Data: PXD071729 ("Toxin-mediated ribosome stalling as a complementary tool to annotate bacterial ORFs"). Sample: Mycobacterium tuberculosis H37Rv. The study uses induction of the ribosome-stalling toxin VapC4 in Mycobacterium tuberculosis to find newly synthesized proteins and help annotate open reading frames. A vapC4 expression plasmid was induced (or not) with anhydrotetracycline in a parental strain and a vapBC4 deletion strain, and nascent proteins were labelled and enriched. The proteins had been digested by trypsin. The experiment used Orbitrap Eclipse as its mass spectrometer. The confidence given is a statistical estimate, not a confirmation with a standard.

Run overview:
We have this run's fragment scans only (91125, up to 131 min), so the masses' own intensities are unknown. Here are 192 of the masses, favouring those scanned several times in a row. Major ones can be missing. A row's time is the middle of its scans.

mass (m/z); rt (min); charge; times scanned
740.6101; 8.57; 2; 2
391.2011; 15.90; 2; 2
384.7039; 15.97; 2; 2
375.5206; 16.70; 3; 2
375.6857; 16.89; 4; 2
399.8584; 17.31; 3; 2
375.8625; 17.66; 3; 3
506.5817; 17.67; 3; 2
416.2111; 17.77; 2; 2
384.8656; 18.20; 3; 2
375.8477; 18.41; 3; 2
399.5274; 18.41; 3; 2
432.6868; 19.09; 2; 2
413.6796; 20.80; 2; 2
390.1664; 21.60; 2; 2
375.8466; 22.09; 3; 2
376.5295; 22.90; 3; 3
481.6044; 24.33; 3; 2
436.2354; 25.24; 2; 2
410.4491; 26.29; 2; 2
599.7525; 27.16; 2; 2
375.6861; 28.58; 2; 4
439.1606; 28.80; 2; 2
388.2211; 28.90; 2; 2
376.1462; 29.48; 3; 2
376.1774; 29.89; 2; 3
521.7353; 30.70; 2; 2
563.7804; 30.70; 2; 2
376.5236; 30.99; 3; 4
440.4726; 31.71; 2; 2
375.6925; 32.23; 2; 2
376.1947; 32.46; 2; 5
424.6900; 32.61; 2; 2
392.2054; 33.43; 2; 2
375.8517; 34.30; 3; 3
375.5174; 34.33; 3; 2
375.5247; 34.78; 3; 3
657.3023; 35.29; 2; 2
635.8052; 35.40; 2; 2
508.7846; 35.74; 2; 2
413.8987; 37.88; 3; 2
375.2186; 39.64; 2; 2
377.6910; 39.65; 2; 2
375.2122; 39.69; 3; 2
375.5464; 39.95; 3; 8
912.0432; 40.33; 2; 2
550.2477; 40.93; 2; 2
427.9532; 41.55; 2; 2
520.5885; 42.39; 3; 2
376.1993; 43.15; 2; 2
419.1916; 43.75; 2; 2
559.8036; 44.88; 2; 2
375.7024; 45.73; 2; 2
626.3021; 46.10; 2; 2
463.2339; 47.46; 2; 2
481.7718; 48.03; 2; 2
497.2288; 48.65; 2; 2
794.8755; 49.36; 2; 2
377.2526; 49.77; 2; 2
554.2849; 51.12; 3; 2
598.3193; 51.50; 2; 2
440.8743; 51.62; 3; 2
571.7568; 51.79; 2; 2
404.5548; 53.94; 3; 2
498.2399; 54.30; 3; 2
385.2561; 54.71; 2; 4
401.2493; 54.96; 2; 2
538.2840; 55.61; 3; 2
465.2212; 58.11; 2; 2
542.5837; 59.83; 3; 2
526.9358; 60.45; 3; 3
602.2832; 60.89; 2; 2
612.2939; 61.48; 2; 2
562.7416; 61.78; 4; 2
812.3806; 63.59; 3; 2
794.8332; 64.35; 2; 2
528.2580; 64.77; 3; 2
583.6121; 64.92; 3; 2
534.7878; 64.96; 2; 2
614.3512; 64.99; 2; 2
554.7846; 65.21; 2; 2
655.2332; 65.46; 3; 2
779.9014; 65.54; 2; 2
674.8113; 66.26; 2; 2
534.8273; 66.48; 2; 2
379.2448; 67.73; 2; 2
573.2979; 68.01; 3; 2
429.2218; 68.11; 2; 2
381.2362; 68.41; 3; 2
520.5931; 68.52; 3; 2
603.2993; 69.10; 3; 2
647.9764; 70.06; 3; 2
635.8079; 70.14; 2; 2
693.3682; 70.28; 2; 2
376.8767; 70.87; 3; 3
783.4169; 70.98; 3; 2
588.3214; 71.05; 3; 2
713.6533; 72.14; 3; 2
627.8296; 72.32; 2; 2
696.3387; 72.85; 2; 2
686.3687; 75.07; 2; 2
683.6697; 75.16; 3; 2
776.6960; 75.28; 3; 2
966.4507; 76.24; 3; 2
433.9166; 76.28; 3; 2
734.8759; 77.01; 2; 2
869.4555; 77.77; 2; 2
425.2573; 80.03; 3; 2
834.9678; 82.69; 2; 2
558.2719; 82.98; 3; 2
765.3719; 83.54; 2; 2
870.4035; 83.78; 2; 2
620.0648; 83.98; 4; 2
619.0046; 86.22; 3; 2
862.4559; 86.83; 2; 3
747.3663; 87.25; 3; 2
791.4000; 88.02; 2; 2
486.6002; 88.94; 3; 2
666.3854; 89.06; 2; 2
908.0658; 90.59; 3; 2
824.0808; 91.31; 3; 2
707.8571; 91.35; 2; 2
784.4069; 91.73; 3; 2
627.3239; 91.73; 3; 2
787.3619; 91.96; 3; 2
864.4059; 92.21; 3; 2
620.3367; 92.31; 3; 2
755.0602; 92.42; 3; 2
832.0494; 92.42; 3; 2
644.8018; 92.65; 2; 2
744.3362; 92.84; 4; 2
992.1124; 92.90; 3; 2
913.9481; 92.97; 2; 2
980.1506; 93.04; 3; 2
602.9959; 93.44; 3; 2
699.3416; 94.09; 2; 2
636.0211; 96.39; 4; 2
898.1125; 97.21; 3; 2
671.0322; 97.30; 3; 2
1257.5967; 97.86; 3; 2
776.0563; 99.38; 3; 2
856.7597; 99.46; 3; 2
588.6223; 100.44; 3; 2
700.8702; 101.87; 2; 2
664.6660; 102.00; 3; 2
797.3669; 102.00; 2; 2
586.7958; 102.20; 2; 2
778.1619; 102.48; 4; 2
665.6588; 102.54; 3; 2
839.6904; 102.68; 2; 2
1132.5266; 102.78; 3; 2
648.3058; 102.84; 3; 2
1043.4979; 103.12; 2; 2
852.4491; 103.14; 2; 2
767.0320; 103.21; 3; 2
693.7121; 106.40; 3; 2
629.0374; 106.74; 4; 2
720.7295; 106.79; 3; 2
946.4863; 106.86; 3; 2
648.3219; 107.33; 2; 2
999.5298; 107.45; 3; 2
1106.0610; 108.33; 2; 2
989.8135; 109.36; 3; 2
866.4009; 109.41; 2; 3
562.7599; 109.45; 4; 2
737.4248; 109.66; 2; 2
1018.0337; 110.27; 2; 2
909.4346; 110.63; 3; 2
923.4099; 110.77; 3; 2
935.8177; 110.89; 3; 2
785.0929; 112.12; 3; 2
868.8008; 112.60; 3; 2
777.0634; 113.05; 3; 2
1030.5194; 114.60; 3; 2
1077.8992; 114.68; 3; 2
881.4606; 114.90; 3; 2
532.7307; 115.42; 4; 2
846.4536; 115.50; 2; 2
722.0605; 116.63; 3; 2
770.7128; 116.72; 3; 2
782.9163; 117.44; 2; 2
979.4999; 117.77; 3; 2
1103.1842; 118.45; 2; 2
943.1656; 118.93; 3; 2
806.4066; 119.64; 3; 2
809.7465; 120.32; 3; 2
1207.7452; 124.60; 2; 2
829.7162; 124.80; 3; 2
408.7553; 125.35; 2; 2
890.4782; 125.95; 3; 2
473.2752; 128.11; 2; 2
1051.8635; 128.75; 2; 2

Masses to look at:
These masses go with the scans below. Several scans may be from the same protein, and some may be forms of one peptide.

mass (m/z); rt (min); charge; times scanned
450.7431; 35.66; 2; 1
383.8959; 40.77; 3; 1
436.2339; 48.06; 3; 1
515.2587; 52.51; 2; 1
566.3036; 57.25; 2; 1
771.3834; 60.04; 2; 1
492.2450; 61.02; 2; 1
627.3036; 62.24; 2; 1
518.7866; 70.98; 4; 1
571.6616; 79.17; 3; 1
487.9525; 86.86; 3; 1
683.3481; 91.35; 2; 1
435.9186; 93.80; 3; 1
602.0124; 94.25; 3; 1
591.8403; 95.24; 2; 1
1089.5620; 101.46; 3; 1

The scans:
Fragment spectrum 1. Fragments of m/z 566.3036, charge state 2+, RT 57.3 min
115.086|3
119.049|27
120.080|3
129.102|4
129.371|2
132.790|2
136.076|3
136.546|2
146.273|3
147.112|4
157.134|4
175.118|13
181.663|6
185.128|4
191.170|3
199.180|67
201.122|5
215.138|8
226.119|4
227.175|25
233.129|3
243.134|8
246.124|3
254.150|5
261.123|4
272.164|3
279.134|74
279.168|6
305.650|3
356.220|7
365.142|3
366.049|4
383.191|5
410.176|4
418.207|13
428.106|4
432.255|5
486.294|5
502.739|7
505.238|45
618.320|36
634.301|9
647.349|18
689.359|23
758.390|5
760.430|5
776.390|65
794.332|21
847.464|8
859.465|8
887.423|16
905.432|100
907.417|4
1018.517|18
Interpretation: LLESALSGGER (prob. 99%)
Source protein: Ribonuclease VapC13 (vapC13, P9WFA1)
Peak assignments: 905.432 y9, 199.180 a2, 776.390 y8, 505.238 y5, 618.320 y6, 227.175 b2, 689.359 y7, 1018.517 y10, 887.423 y9-18, 175.118 y1, 418.207 y4, 243.134 int LE, 215.138 int LE-28, 356.220 b3, 201.122 int LS, 157.134 int AL-28, 185.128 int AL

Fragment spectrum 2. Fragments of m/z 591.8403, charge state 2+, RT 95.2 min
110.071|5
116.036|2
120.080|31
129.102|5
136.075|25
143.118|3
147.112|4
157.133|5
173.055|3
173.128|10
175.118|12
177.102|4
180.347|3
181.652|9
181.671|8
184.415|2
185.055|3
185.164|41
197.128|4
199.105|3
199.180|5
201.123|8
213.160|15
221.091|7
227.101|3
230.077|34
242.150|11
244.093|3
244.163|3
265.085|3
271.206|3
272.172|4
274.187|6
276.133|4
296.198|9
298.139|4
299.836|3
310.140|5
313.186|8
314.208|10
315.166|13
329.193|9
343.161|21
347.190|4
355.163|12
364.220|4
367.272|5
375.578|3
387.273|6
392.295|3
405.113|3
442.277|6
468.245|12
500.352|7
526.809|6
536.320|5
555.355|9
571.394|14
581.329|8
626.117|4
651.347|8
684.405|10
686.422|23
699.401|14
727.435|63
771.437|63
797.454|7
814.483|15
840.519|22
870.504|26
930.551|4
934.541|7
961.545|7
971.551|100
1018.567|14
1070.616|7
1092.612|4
Interpretation: DGGLLPEQLLK (prob. 99%)
Source protein: CRISPR system endoribonuclease Csm6 (csm6, P71635)
Peak assignments: 727.435 y6, 230.077 b3, 840.519 y7, 343.161 b4, 315.166 a4, 129.102 y1-18, 147.112 y1, 364.220 y6^2, 173.055 b2
Probably co-isolated: LVTVSELLGPR/2 at m/z 592.36, with 175.118 y1, 213.160 b2, 272.172 y2, 314.208 b3, 329.193 y3, 442.277 y4, 684.405 y6, 771.437 y7, 870.504 y8, 971.551 y9, 1070.616 y10

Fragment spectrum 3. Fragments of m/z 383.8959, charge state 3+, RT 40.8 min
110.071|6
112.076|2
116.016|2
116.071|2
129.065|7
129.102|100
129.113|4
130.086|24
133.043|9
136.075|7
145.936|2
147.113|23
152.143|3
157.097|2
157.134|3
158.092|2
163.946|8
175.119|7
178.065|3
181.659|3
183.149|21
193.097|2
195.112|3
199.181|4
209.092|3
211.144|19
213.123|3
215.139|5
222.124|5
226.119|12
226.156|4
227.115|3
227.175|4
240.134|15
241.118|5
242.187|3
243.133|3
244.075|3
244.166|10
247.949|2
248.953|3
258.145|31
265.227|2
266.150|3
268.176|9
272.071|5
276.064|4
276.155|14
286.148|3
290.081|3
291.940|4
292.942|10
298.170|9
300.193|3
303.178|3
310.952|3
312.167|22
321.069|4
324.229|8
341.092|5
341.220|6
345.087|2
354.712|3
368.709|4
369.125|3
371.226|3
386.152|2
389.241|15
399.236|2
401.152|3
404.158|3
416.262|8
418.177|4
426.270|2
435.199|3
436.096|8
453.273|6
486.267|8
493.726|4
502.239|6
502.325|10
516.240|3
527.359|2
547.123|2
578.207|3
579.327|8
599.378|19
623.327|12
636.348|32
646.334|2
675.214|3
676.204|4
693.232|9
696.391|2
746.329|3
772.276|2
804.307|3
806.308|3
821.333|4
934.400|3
Interpretation: SRLEHLVAPK (prob. 99%)
Source protein: CRISPR system endoribonuclease Csm6 (csm6, P71635)
Peak assignments: 129.102 y1-18, 130.086 y1-17, 147.113 y1, 312.167 b5^2, 623.327 b5, 244.166 y2, 486.267 b4, 110.071 immonium H, 368.709 b6^2, 226.156 y2-18, 129.113 immonium R, 227.115 b2-17, 527.359 y5

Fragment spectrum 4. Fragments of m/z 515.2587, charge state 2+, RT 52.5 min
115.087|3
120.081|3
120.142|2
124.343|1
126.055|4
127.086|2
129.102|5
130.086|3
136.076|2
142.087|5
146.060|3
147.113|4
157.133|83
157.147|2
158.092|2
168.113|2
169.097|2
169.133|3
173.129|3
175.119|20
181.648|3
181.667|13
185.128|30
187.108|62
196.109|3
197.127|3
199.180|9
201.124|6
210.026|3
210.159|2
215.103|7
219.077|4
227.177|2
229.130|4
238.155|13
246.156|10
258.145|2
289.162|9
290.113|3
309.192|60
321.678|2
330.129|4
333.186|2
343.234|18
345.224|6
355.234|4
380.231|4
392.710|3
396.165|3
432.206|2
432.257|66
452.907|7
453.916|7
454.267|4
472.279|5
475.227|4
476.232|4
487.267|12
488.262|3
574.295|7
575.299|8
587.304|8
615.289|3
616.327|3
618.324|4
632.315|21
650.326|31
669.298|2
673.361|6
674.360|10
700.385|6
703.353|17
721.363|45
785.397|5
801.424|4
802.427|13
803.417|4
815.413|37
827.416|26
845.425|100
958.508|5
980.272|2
Interpretation: DVDIDEPVK (prob. 99%)
Source protein: Uncharacterized protein Rv0953c (Rv0953c, P9WKN5)
Peak assignments: 187.108 a2, 815.413 y7, 343.234 y3, 587.304 y5, 215.103 b2, 700.385 y6, 129.102 y1-18, 472.279 y4, 147.113 y1, 330.129 b3, 454.267 y4-18, 130.086 y1-17
Probably co-isolated: LIQVVADNR/2 at m/z 514.30, with 175.119 y1, 227.177 b2, 289.162 y2, 355.234 b3, 475.227 y4, 574.295 y5, 673.361 y6, 801.424 y7

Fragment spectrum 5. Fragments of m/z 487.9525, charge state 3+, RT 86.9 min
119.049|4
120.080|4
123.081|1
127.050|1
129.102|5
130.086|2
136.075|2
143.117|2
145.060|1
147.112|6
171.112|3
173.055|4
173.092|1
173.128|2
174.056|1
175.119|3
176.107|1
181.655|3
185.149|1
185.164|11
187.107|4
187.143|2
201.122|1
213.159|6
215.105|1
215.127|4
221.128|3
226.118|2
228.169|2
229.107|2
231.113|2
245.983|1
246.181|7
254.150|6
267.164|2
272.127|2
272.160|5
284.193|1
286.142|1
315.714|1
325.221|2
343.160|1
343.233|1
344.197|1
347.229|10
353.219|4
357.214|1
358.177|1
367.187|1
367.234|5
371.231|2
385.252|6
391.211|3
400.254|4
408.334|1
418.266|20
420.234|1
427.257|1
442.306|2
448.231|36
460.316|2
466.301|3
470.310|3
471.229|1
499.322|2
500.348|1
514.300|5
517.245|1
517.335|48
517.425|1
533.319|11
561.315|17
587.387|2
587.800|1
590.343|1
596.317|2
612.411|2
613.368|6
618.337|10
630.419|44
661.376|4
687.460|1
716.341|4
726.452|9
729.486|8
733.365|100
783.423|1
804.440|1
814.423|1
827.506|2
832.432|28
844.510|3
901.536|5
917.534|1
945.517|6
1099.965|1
Interpretation: RYAGIGDVIVATVK (prob. 99%)
Source protein: Large ribosomal subunit protein uL14 (rplN, P9WHD9)
Peak assignments: 733.365 b7, 517.335 y5, 630.419 y6, 448.231 b4, 832.432 b8, 418.266 y4, 561.315 b5, 533.319 a5, 185.164 int VI-28, 347.229 y3, 618.337 b6, 729.486 y7, 246.181 y2, 147.112 y1, 213.159 int VI, 945.517 b9, 254.150 int VAT-18, 272.160 int VAT, 901.536 y9, 129.102 y1-18, 400.254 y4-18, 173.055 int GD, 716.341 b7-17, 391.211 b3, 844.510 y8, 171.112 int GI, 499.322 y5-18, 143.117 int GI-28, 136.075 immonium Y, 130.086 y1-17, 612.411 y6-18, 371.231 int VATV, 228.169 y2-18, 590.343 a6, 814.423 b8-18, 343.160 int GIGD, 367.187 b7^2, 804.440 a8, 286.142 int IGD, 420.234 a4, 315.714 y6^2, 201.122 y4-17^2, 173.092 int AT, 358.177 b7-18^2, 145.060 int GD-28, 427.257 int DVIV

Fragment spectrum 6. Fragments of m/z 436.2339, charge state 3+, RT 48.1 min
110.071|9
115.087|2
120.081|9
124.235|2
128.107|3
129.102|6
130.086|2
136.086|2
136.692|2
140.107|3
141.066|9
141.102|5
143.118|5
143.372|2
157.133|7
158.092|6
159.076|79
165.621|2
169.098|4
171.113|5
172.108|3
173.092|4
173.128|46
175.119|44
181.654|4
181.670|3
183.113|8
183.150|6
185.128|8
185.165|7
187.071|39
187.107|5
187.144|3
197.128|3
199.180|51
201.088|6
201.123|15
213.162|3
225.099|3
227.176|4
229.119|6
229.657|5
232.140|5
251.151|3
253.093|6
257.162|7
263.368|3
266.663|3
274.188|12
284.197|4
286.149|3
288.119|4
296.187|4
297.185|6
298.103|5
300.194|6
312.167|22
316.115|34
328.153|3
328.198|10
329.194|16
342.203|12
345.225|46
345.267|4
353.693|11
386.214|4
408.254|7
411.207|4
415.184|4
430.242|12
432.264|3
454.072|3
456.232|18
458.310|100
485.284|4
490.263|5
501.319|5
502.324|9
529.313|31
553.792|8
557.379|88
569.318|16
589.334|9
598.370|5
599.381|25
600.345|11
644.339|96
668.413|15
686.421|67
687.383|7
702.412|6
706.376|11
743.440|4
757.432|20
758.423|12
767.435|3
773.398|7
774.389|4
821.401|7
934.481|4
Interpretation: SIATLDHLSHGR (prob. 99%)
Source protein: Uncharacterized protein Rv0953c (Rv0953c, P9WKN5)
Peak assignments: 173.128 a2, 175.119 y1, 456.232 y4, 569.318 y5, 201.123 b2, 353.693 y6^2, 706.376 y6, 110.071 immonium H, 183.113 b2-18, 553.792 y10^2, 821.401 y7, 158.092 y1-17, 232.140 y2, 411.207 y7^2, 934.481 y8

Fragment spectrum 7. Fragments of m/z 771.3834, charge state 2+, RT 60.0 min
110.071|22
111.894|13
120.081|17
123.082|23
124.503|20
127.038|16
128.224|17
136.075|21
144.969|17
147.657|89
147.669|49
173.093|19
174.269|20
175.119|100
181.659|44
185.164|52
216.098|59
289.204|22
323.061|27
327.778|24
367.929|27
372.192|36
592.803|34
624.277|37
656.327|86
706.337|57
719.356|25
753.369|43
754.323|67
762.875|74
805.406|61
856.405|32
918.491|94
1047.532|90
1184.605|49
Interpretation: NTAAHEIVSISEDR (prob. 99%)
Source protein: CRISPR system endoribonuclease Csm6 (csm6, P71635)
Peak assignments: 175.119 y1, 918.491 y8, 1047.532 y9, 762.875 precursor-17^2, 805.406 y7, 216.098 b2, 706.337 y6, 624.277 b6, 592.803 y10^2, 110.071 immonium H, 173.093 int TA

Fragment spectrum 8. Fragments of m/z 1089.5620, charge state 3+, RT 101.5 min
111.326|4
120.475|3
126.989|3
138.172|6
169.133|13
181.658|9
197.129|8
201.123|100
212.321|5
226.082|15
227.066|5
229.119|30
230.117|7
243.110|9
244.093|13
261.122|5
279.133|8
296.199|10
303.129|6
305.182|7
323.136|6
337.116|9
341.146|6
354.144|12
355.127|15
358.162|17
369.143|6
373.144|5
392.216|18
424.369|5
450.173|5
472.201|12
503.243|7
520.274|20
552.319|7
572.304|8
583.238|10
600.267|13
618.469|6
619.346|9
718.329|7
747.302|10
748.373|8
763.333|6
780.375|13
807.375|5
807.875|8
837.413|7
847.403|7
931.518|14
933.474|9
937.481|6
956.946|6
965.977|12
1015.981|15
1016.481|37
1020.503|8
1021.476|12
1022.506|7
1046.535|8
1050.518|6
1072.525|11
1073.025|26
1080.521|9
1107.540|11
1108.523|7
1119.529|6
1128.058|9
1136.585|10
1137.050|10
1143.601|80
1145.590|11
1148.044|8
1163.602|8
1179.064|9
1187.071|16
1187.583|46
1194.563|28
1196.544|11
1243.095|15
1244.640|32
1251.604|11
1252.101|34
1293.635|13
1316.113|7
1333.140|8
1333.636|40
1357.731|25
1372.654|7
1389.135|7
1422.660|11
Interpretation: LLTHSPDTAGGLM[+15.9949]TSDPVVLTPDTSIAEALAR selected as M+1 (prob. 90%)
Source protein: Conserved protein (Rv1232c, O86315)
Peak assignments: 1143.601 y11, 1244.640 y12, 1357.731 y13, 931.518 y9, 1145.590 b12-18, 1046.535 y10, 807.875 b16^2 iso1, 1163.602 b12, 572.304 y11^2, 552.319 b5, 1050.518 b11, 807.375 b16^2

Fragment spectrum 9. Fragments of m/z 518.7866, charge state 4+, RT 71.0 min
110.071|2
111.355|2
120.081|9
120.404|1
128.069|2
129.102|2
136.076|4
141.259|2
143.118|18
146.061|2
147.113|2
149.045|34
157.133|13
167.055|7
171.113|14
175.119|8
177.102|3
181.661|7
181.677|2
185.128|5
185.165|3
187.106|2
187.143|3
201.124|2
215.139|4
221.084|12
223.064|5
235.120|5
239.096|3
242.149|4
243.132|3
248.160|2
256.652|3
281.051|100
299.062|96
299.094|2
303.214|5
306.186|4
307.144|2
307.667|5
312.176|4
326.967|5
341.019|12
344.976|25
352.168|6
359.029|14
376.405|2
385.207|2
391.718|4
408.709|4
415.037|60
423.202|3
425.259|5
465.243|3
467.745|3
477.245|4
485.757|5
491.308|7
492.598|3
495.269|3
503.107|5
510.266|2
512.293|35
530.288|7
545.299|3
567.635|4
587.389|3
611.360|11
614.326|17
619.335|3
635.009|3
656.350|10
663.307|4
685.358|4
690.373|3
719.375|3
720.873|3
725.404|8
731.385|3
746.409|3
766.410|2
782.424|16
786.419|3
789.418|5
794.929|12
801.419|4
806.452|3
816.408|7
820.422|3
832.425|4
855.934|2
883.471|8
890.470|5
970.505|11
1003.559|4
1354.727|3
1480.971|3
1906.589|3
Interpretation: VAAIEPHAVTLSTGNVSLHR (prob. 99%)
Source protein: Conserved protein (Rv1232c, O86315)
Peak assignments: 512.293 y4, 143.118 a2, 782.424 y7, 171.113 b2, 794.929 y15^2, 970.505 y9, 611.360 y5, 175.119 y1, 725.404 y6, 883.471 y8, 530.288 y15^3, 485.757 y9^2, 425.259 y3, 789.418 b8, 242.149 b3, 306.186 y5^2, 391.718 y7^2, 477.245 y9-17^2, 312.176 y2, 786.419 y15-17^2, 1354.727 y13, 746.409 y14^2, 256.652 y4^2, 495.269 b10^2, 731.385 b15^2, 385.207 int AAIE, 110.071 immonium H
Probably co-isolated: GFFAPVGGER/2 at m/z 518.76, with 423.202 b4, 614.326 y6, 685.358 y7, 832.425 y8

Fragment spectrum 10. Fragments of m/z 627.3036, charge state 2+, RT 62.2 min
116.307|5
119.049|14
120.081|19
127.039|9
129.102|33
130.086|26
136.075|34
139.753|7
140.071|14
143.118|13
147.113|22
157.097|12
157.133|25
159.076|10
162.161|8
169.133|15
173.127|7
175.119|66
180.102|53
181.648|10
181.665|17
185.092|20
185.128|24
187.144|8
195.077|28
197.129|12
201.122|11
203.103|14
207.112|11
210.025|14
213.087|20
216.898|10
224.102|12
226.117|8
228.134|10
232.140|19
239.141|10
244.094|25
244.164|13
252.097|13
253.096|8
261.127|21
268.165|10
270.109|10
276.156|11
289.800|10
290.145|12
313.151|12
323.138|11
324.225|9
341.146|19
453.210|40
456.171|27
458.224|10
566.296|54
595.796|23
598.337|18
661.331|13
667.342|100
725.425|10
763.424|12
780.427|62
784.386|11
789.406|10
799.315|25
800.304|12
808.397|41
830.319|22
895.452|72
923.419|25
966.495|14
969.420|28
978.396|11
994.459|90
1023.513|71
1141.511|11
Interpretation: ETGADLTLYDR (prob. 99%)
Source protein: CRISPR system endoribonuclease Csm6 (csm6, P71635)
Peak assignments: 667.342 y5, 895.452 y7, 1023.513 y9, 175.119 y1, 780.427 y6, 566.296 y4, 453.210 y3, 136.075 immonium Y, 456.171 b5-18, 244.094 int GAD, 213.087 b2-18, 341.146 b4-18, 966.495 y8, 203.103 a2, 290.145 y2, 270.109 b3-18
Probably co-isolated: IM[+15.9949]ADFNVTDGR/2 at m/z 627.79, with 232.140 y2, 261.127 b2, 661.331 y6, 808.397 y7, 923.419 y8, 994.459 y9

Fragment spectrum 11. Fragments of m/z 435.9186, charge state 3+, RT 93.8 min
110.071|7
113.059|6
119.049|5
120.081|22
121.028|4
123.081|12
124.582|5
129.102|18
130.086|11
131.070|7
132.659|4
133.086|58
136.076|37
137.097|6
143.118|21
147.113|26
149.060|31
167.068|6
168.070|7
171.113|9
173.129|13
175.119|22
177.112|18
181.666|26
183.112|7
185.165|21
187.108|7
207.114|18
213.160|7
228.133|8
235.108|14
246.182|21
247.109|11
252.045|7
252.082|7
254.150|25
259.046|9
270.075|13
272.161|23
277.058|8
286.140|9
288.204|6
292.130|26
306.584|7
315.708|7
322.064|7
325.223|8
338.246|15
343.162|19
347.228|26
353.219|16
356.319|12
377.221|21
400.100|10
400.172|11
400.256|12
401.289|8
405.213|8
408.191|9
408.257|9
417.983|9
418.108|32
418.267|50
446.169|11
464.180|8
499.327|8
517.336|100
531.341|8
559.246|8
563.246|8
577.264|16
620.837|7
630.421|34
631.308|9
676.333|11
Compared with scan 5, this peptide measures about 156.10 Da lighter. Recurring here: that scan's y1, y2, y3, y4, y5 and y6. Moved by the same mass: that scan's b3 to 235.108 (b2 here), b4 to 292.130 (b3 here), b5 to 405.213 (b4 here), b7 to 577.264 (b6 here), b8 to 676.333 (b7 here).
Interpretation: YAGIGDVIVATVK (prob. 99%)
Source protein: Large ribosomal subunit protein uL14 (rplN, P9WHD9)
Peak assignments: 517.336 y5, 418.267 y4, 136.076 immonium Y, 630.421 y6, 147.113 y1, 292.130 b3, 347.228 y3, 254.150 int VAT-18, 272.161 int VAT, 246.182 y2, 377.221 a4, 343.162 int GIGD, 129.102 y1-18, 207.114 a2, 577.264 b6, 235.108 b2, 400.256 y4-18, 676.333 b7, 130.086 y1-17, 286.140 int IGD, 499.327 y5-18, 228.133 int GIG, 405.213 b4

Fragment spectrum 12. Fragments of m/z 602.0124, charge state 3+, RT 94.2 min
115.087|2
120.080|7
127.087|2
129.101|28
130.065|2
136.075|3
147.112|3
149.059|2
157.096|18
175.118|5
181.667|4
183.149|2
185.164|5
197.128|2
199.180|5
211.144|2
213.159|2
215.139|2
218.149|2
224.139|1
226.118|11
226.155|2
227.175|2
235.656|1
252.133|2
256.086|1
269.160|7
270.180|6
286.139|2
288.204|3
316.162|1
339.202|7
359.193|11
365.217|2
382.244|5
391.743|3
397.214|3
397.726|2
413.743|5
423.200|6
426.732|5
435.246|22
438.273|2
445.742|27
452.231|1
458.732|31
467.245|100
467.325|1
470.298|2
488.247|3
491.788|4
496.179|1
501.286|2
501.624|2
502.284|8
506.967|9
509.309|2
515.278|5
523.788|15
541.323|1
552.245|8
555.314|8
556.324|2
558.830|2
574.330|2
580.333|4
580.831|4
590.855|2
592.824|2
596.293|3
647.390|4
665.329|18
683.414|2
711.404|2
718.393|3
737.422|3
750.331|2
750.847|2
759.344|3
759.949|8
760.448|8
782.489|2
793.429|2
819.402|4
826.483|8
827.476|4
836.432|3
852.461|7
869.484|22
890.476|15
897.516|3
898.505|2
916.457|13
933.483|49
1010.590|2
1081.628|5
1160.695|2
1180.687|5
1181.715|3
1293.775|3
Interpretation: DGLPQIVALDVKPVPDK (prob. 90%)
Source protein: Uncharacterized protein Rv0953c (Rv0953c, P9WKN5)
Peak assignments: 129.101 y1-18, 359.193 y3, 506.967 y14^3, 760.448 y14^2 iso1, 555.314 y5, 759.949 y14^2, 269.160 y5-18^2, 1180.687 y11, 1081.628 y10, 647.390 y12^2, 1293.775 y12, 147.112 y1, 897.516 y8, 391.743 y7^2, 1010.590 y9, 683.414 y6, 782.489 y7, 590.855 y11^2, 286.139 b3, 541.323 y10^2

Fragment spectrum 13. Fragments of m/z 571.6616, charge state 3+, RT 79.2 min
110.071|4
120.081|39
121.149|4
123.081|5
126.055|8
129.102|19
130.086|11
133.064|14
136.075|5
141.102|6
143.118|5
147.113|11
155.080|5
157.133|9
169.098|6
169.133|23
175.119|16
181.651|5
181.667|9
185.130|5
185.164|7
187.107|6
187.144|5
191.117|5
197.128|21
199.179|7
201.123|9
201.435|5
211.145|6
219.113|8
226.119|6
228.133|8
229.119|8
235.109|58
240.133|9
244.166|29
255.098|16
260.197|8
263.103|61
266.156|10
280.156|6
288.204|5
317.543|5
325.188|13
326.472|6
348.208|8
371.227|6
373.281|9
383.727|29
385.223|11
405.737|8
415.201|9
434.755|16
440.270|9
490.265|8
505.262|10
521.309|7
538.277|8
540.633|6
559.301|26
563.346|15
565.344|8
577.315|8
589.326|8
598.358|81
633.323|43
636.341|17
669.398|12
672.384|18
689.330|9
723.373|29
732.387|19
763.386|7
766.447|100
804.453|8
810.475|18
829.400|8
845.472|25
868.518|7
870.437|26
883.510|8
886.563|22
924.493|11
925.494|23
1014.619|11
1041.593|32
Interpretation: PVQPHIPVLVGAAGTEK (prob. 99%)
Source protein: Uncharacterized protein Rv0953c (Rv0953c, P9WKN5)
Peak assignments: 633.323 y7, 1041.593 y11, 559.301 b5, 845.472 y9, 169.133 a2, 197.128 b2, 129.102 y1-18, 732.387 y8, 672.384 b6, 434.755 b8^2, 325.188 b3, 147.113 y1, 385.223 b7^2, 130.086 y1-17, 505.262 y5, 228.133 int VGA, 868.518 b8, 521.309 y11^2, 280.156 b5^2, 110.071 immonium H

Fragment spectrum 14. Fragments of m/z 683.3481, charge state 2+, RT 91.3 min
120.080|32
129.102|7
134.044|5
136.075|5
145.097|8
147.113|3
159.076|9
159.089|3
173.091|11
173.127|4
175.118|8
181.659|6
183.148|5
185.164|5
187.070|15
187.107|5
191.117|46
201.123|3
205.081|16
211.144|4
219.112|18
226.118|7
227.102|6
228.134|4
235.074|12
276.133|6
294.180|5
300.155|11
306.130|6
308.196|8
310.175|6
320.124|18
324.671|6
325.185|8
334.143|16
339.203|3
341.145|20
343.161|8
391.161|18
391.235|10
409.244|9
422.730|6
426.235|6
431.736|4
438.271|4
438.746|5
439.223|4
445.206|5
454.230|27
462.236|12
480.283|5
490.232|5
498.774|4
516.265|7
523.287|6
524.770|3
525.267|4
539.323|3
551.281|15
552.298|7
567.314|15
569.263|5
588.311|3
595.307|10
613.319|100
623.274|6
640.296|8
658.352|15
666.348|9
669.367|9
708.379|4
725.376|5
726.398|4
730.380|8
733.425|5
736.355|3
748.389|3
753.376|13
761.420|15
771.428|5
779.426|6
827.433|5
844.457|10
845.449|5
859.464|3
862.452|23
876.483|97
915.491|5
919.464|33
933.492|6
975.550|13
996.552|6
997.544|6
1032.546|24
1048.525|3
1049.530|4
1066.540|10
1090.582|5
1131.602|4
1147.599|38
Interpretation: M[+15.9949]SVLGPLGESFGR (prob. 90%)
Source protein: Conserved protein (Rv1232c, O86315)
Peak assignments: 919.464 y9, 120.080 immonium F, 1032.546 y10, 862.452 y8, 334.143 b3, 235.074 b2, 175.118 y1, 1131.602 y11
Probably co-isolated: AFGDVPLNLEYK/2 at m/z 683.36, with 147.113 y1, 219.112 b2, 276.133 b3, 310.175 y2, 391.161 b4, 490.232 b5, 552.298 y4, 666.348 y5, 779.426 y6, 876.483 y7, 975.550 y8, 1090.582 y9, 1147.599 y10

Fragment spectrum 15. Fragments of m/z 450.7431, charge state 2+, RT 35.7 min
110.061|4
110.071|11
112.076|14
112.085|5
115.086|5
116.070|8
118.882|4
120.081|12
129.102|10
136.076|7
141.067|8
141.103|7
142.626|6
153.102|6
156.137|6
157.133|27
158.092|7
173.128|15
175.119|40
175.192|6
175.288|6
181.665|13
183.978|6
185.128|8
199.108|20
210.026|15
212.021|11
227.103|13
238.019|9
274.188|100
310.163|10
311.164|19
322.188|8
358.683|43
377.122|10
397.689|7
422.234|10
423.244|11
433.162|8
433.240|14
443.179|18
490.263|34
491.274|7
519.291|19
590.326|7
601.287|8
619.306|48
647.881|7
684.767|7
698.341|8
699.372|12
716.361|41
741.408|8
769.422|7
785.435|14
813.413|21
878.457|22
Interpretation: LAPETDVR (prob. 99%)
Source protein: CRISPR system endoribonuclease Csm6 (csm6, P71635)
Peak assignments: 274.188 y2, 619.306 y5, 358.683 y6^2, 716.361 y6, 175.119 y1, 490.263 y4, 157.133 a2, 199.108 int PE-28, 443.179 int PETD, 227.103 int PE, 185.128 b2, 158.092 y1-17, 112.085 immonium R-17

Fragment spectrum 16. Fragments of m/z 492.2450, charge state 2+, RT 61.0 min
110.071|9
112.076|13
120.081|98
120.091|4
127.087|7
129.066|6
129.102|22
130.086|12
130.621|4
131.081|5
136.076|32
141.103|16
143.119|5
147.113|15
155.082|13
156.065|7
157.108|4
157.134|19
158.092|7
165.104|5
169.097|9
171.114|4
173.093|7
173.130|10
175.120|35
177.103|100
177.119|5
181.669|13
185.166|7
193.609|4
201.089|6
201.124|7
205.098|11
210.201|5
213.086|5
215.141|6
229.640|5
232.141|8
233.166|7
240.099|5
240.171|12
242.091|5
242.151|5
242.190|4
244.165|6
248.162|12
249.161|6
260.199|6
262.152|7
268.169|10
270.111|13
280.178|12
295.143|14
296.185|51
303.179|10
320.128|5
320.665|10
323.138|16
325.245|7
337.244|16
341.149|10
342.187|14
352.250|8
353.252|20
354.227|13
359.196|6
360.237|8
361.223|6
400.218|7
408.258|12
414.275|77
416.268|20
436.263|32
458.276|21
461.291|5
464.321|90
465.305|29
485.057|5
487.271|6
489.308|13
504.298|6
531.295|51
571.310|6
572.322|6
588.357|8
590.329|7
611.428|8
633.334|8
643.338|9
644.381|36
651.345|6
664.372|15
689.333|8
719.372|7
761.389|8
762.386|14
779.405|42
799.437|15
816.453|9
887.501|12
Interpretation: GFDSYPGIK (prob. 98%)
Source protein: Ribonuclease VapC13 (vapC13, P9WFA1)
Peak assignments: 177.103 a2, 120.081 immonium F, 414.275 y4, 779.405 y7, 136.076 immonium Y, 129.102 y1-18, 664.372 y6, 147.113 y1, 762.386 y7-17, 130.086 y1-17, 205.098 b2, 268.169 int PGI, 761.389 y7-18, 260.199 y2, 320.128 b3, 242.190 y2-18

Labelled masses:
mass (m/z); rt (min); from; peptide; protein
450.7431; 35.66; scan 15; LAPETDVR; csm6
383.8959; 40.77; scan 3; SRLEHLVAPK; csm6
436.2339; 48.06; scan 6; SIATLDHLSHGR; Rv0953c
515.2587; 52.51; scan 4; DVDIDEPVK; Rv0953c
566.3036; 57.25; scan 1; LLESALSGGER; vapC13
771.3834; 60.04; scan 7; NTAAHEIVSISEDR; csm6
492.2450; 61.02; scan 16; GFDSYPGIK; vapC13
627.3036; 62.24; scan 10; ETGADLTLYDR; csm6
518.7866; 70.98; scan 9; VAAIEPHAVTLSTGNVSLHR; Conserved protein (O86315)
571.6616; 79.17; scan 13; PVQPHIPVLVGAAGTEK; Rv0953c
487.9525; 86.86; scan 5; RYAGIGDVIVATVK; rplN
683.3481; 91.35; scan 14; M[+15.9949]SVLGPLGESFGR; Conserved protein (O86315)
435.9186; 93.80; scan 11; YAGIGDVIVATVK; rplN
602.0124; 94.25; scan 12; DGLPQIVALDVKPVPDK; Rv0953c
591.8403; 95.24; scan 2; DGGLLPEQLLK; csm6
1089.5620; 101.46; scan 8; LLTHSPDTAGGLM[+15.9949]TSDPVVLTPDTSIAEALAR selected as M+1; Conserved protein (O86315)

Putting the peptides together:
- Scans 1 and 16: 2 peptides of Ribonuclease VapC13 (vapC13, P9WFA1). These scans cover residues 26-36 and 120-128 of its 131 residues.
- Scans 2, 3, 7, 10 and 15: 5 peptides of CRISPR system endoribonuclease Csm6 (csm6, P71635). These scans cover residues 58-65, 223-232, 358-371, 375-385 and 390-400 of its 415 residues.
- Scans 4, 6, 12 and 13: 4 peptides of Uncharacterized protein Rv0953c (Rv0953c, P9WKN5). These scans cover residues 100-111, 173-189, 207-215 and 227-243 of its 282 residues.
- Scans 5 and 11: 2 peptides of Large ribosomal subunit protein uL14 (rplN, P9WHD9). These scans cover residues 31-44 of its 122 residues.
- Scans 8, 9 and 14: 3 peptides of Conserved protein (Rv1232c, O86315). These scans cover residues 15-27, 64-83 and 279-310 of its 435 residues.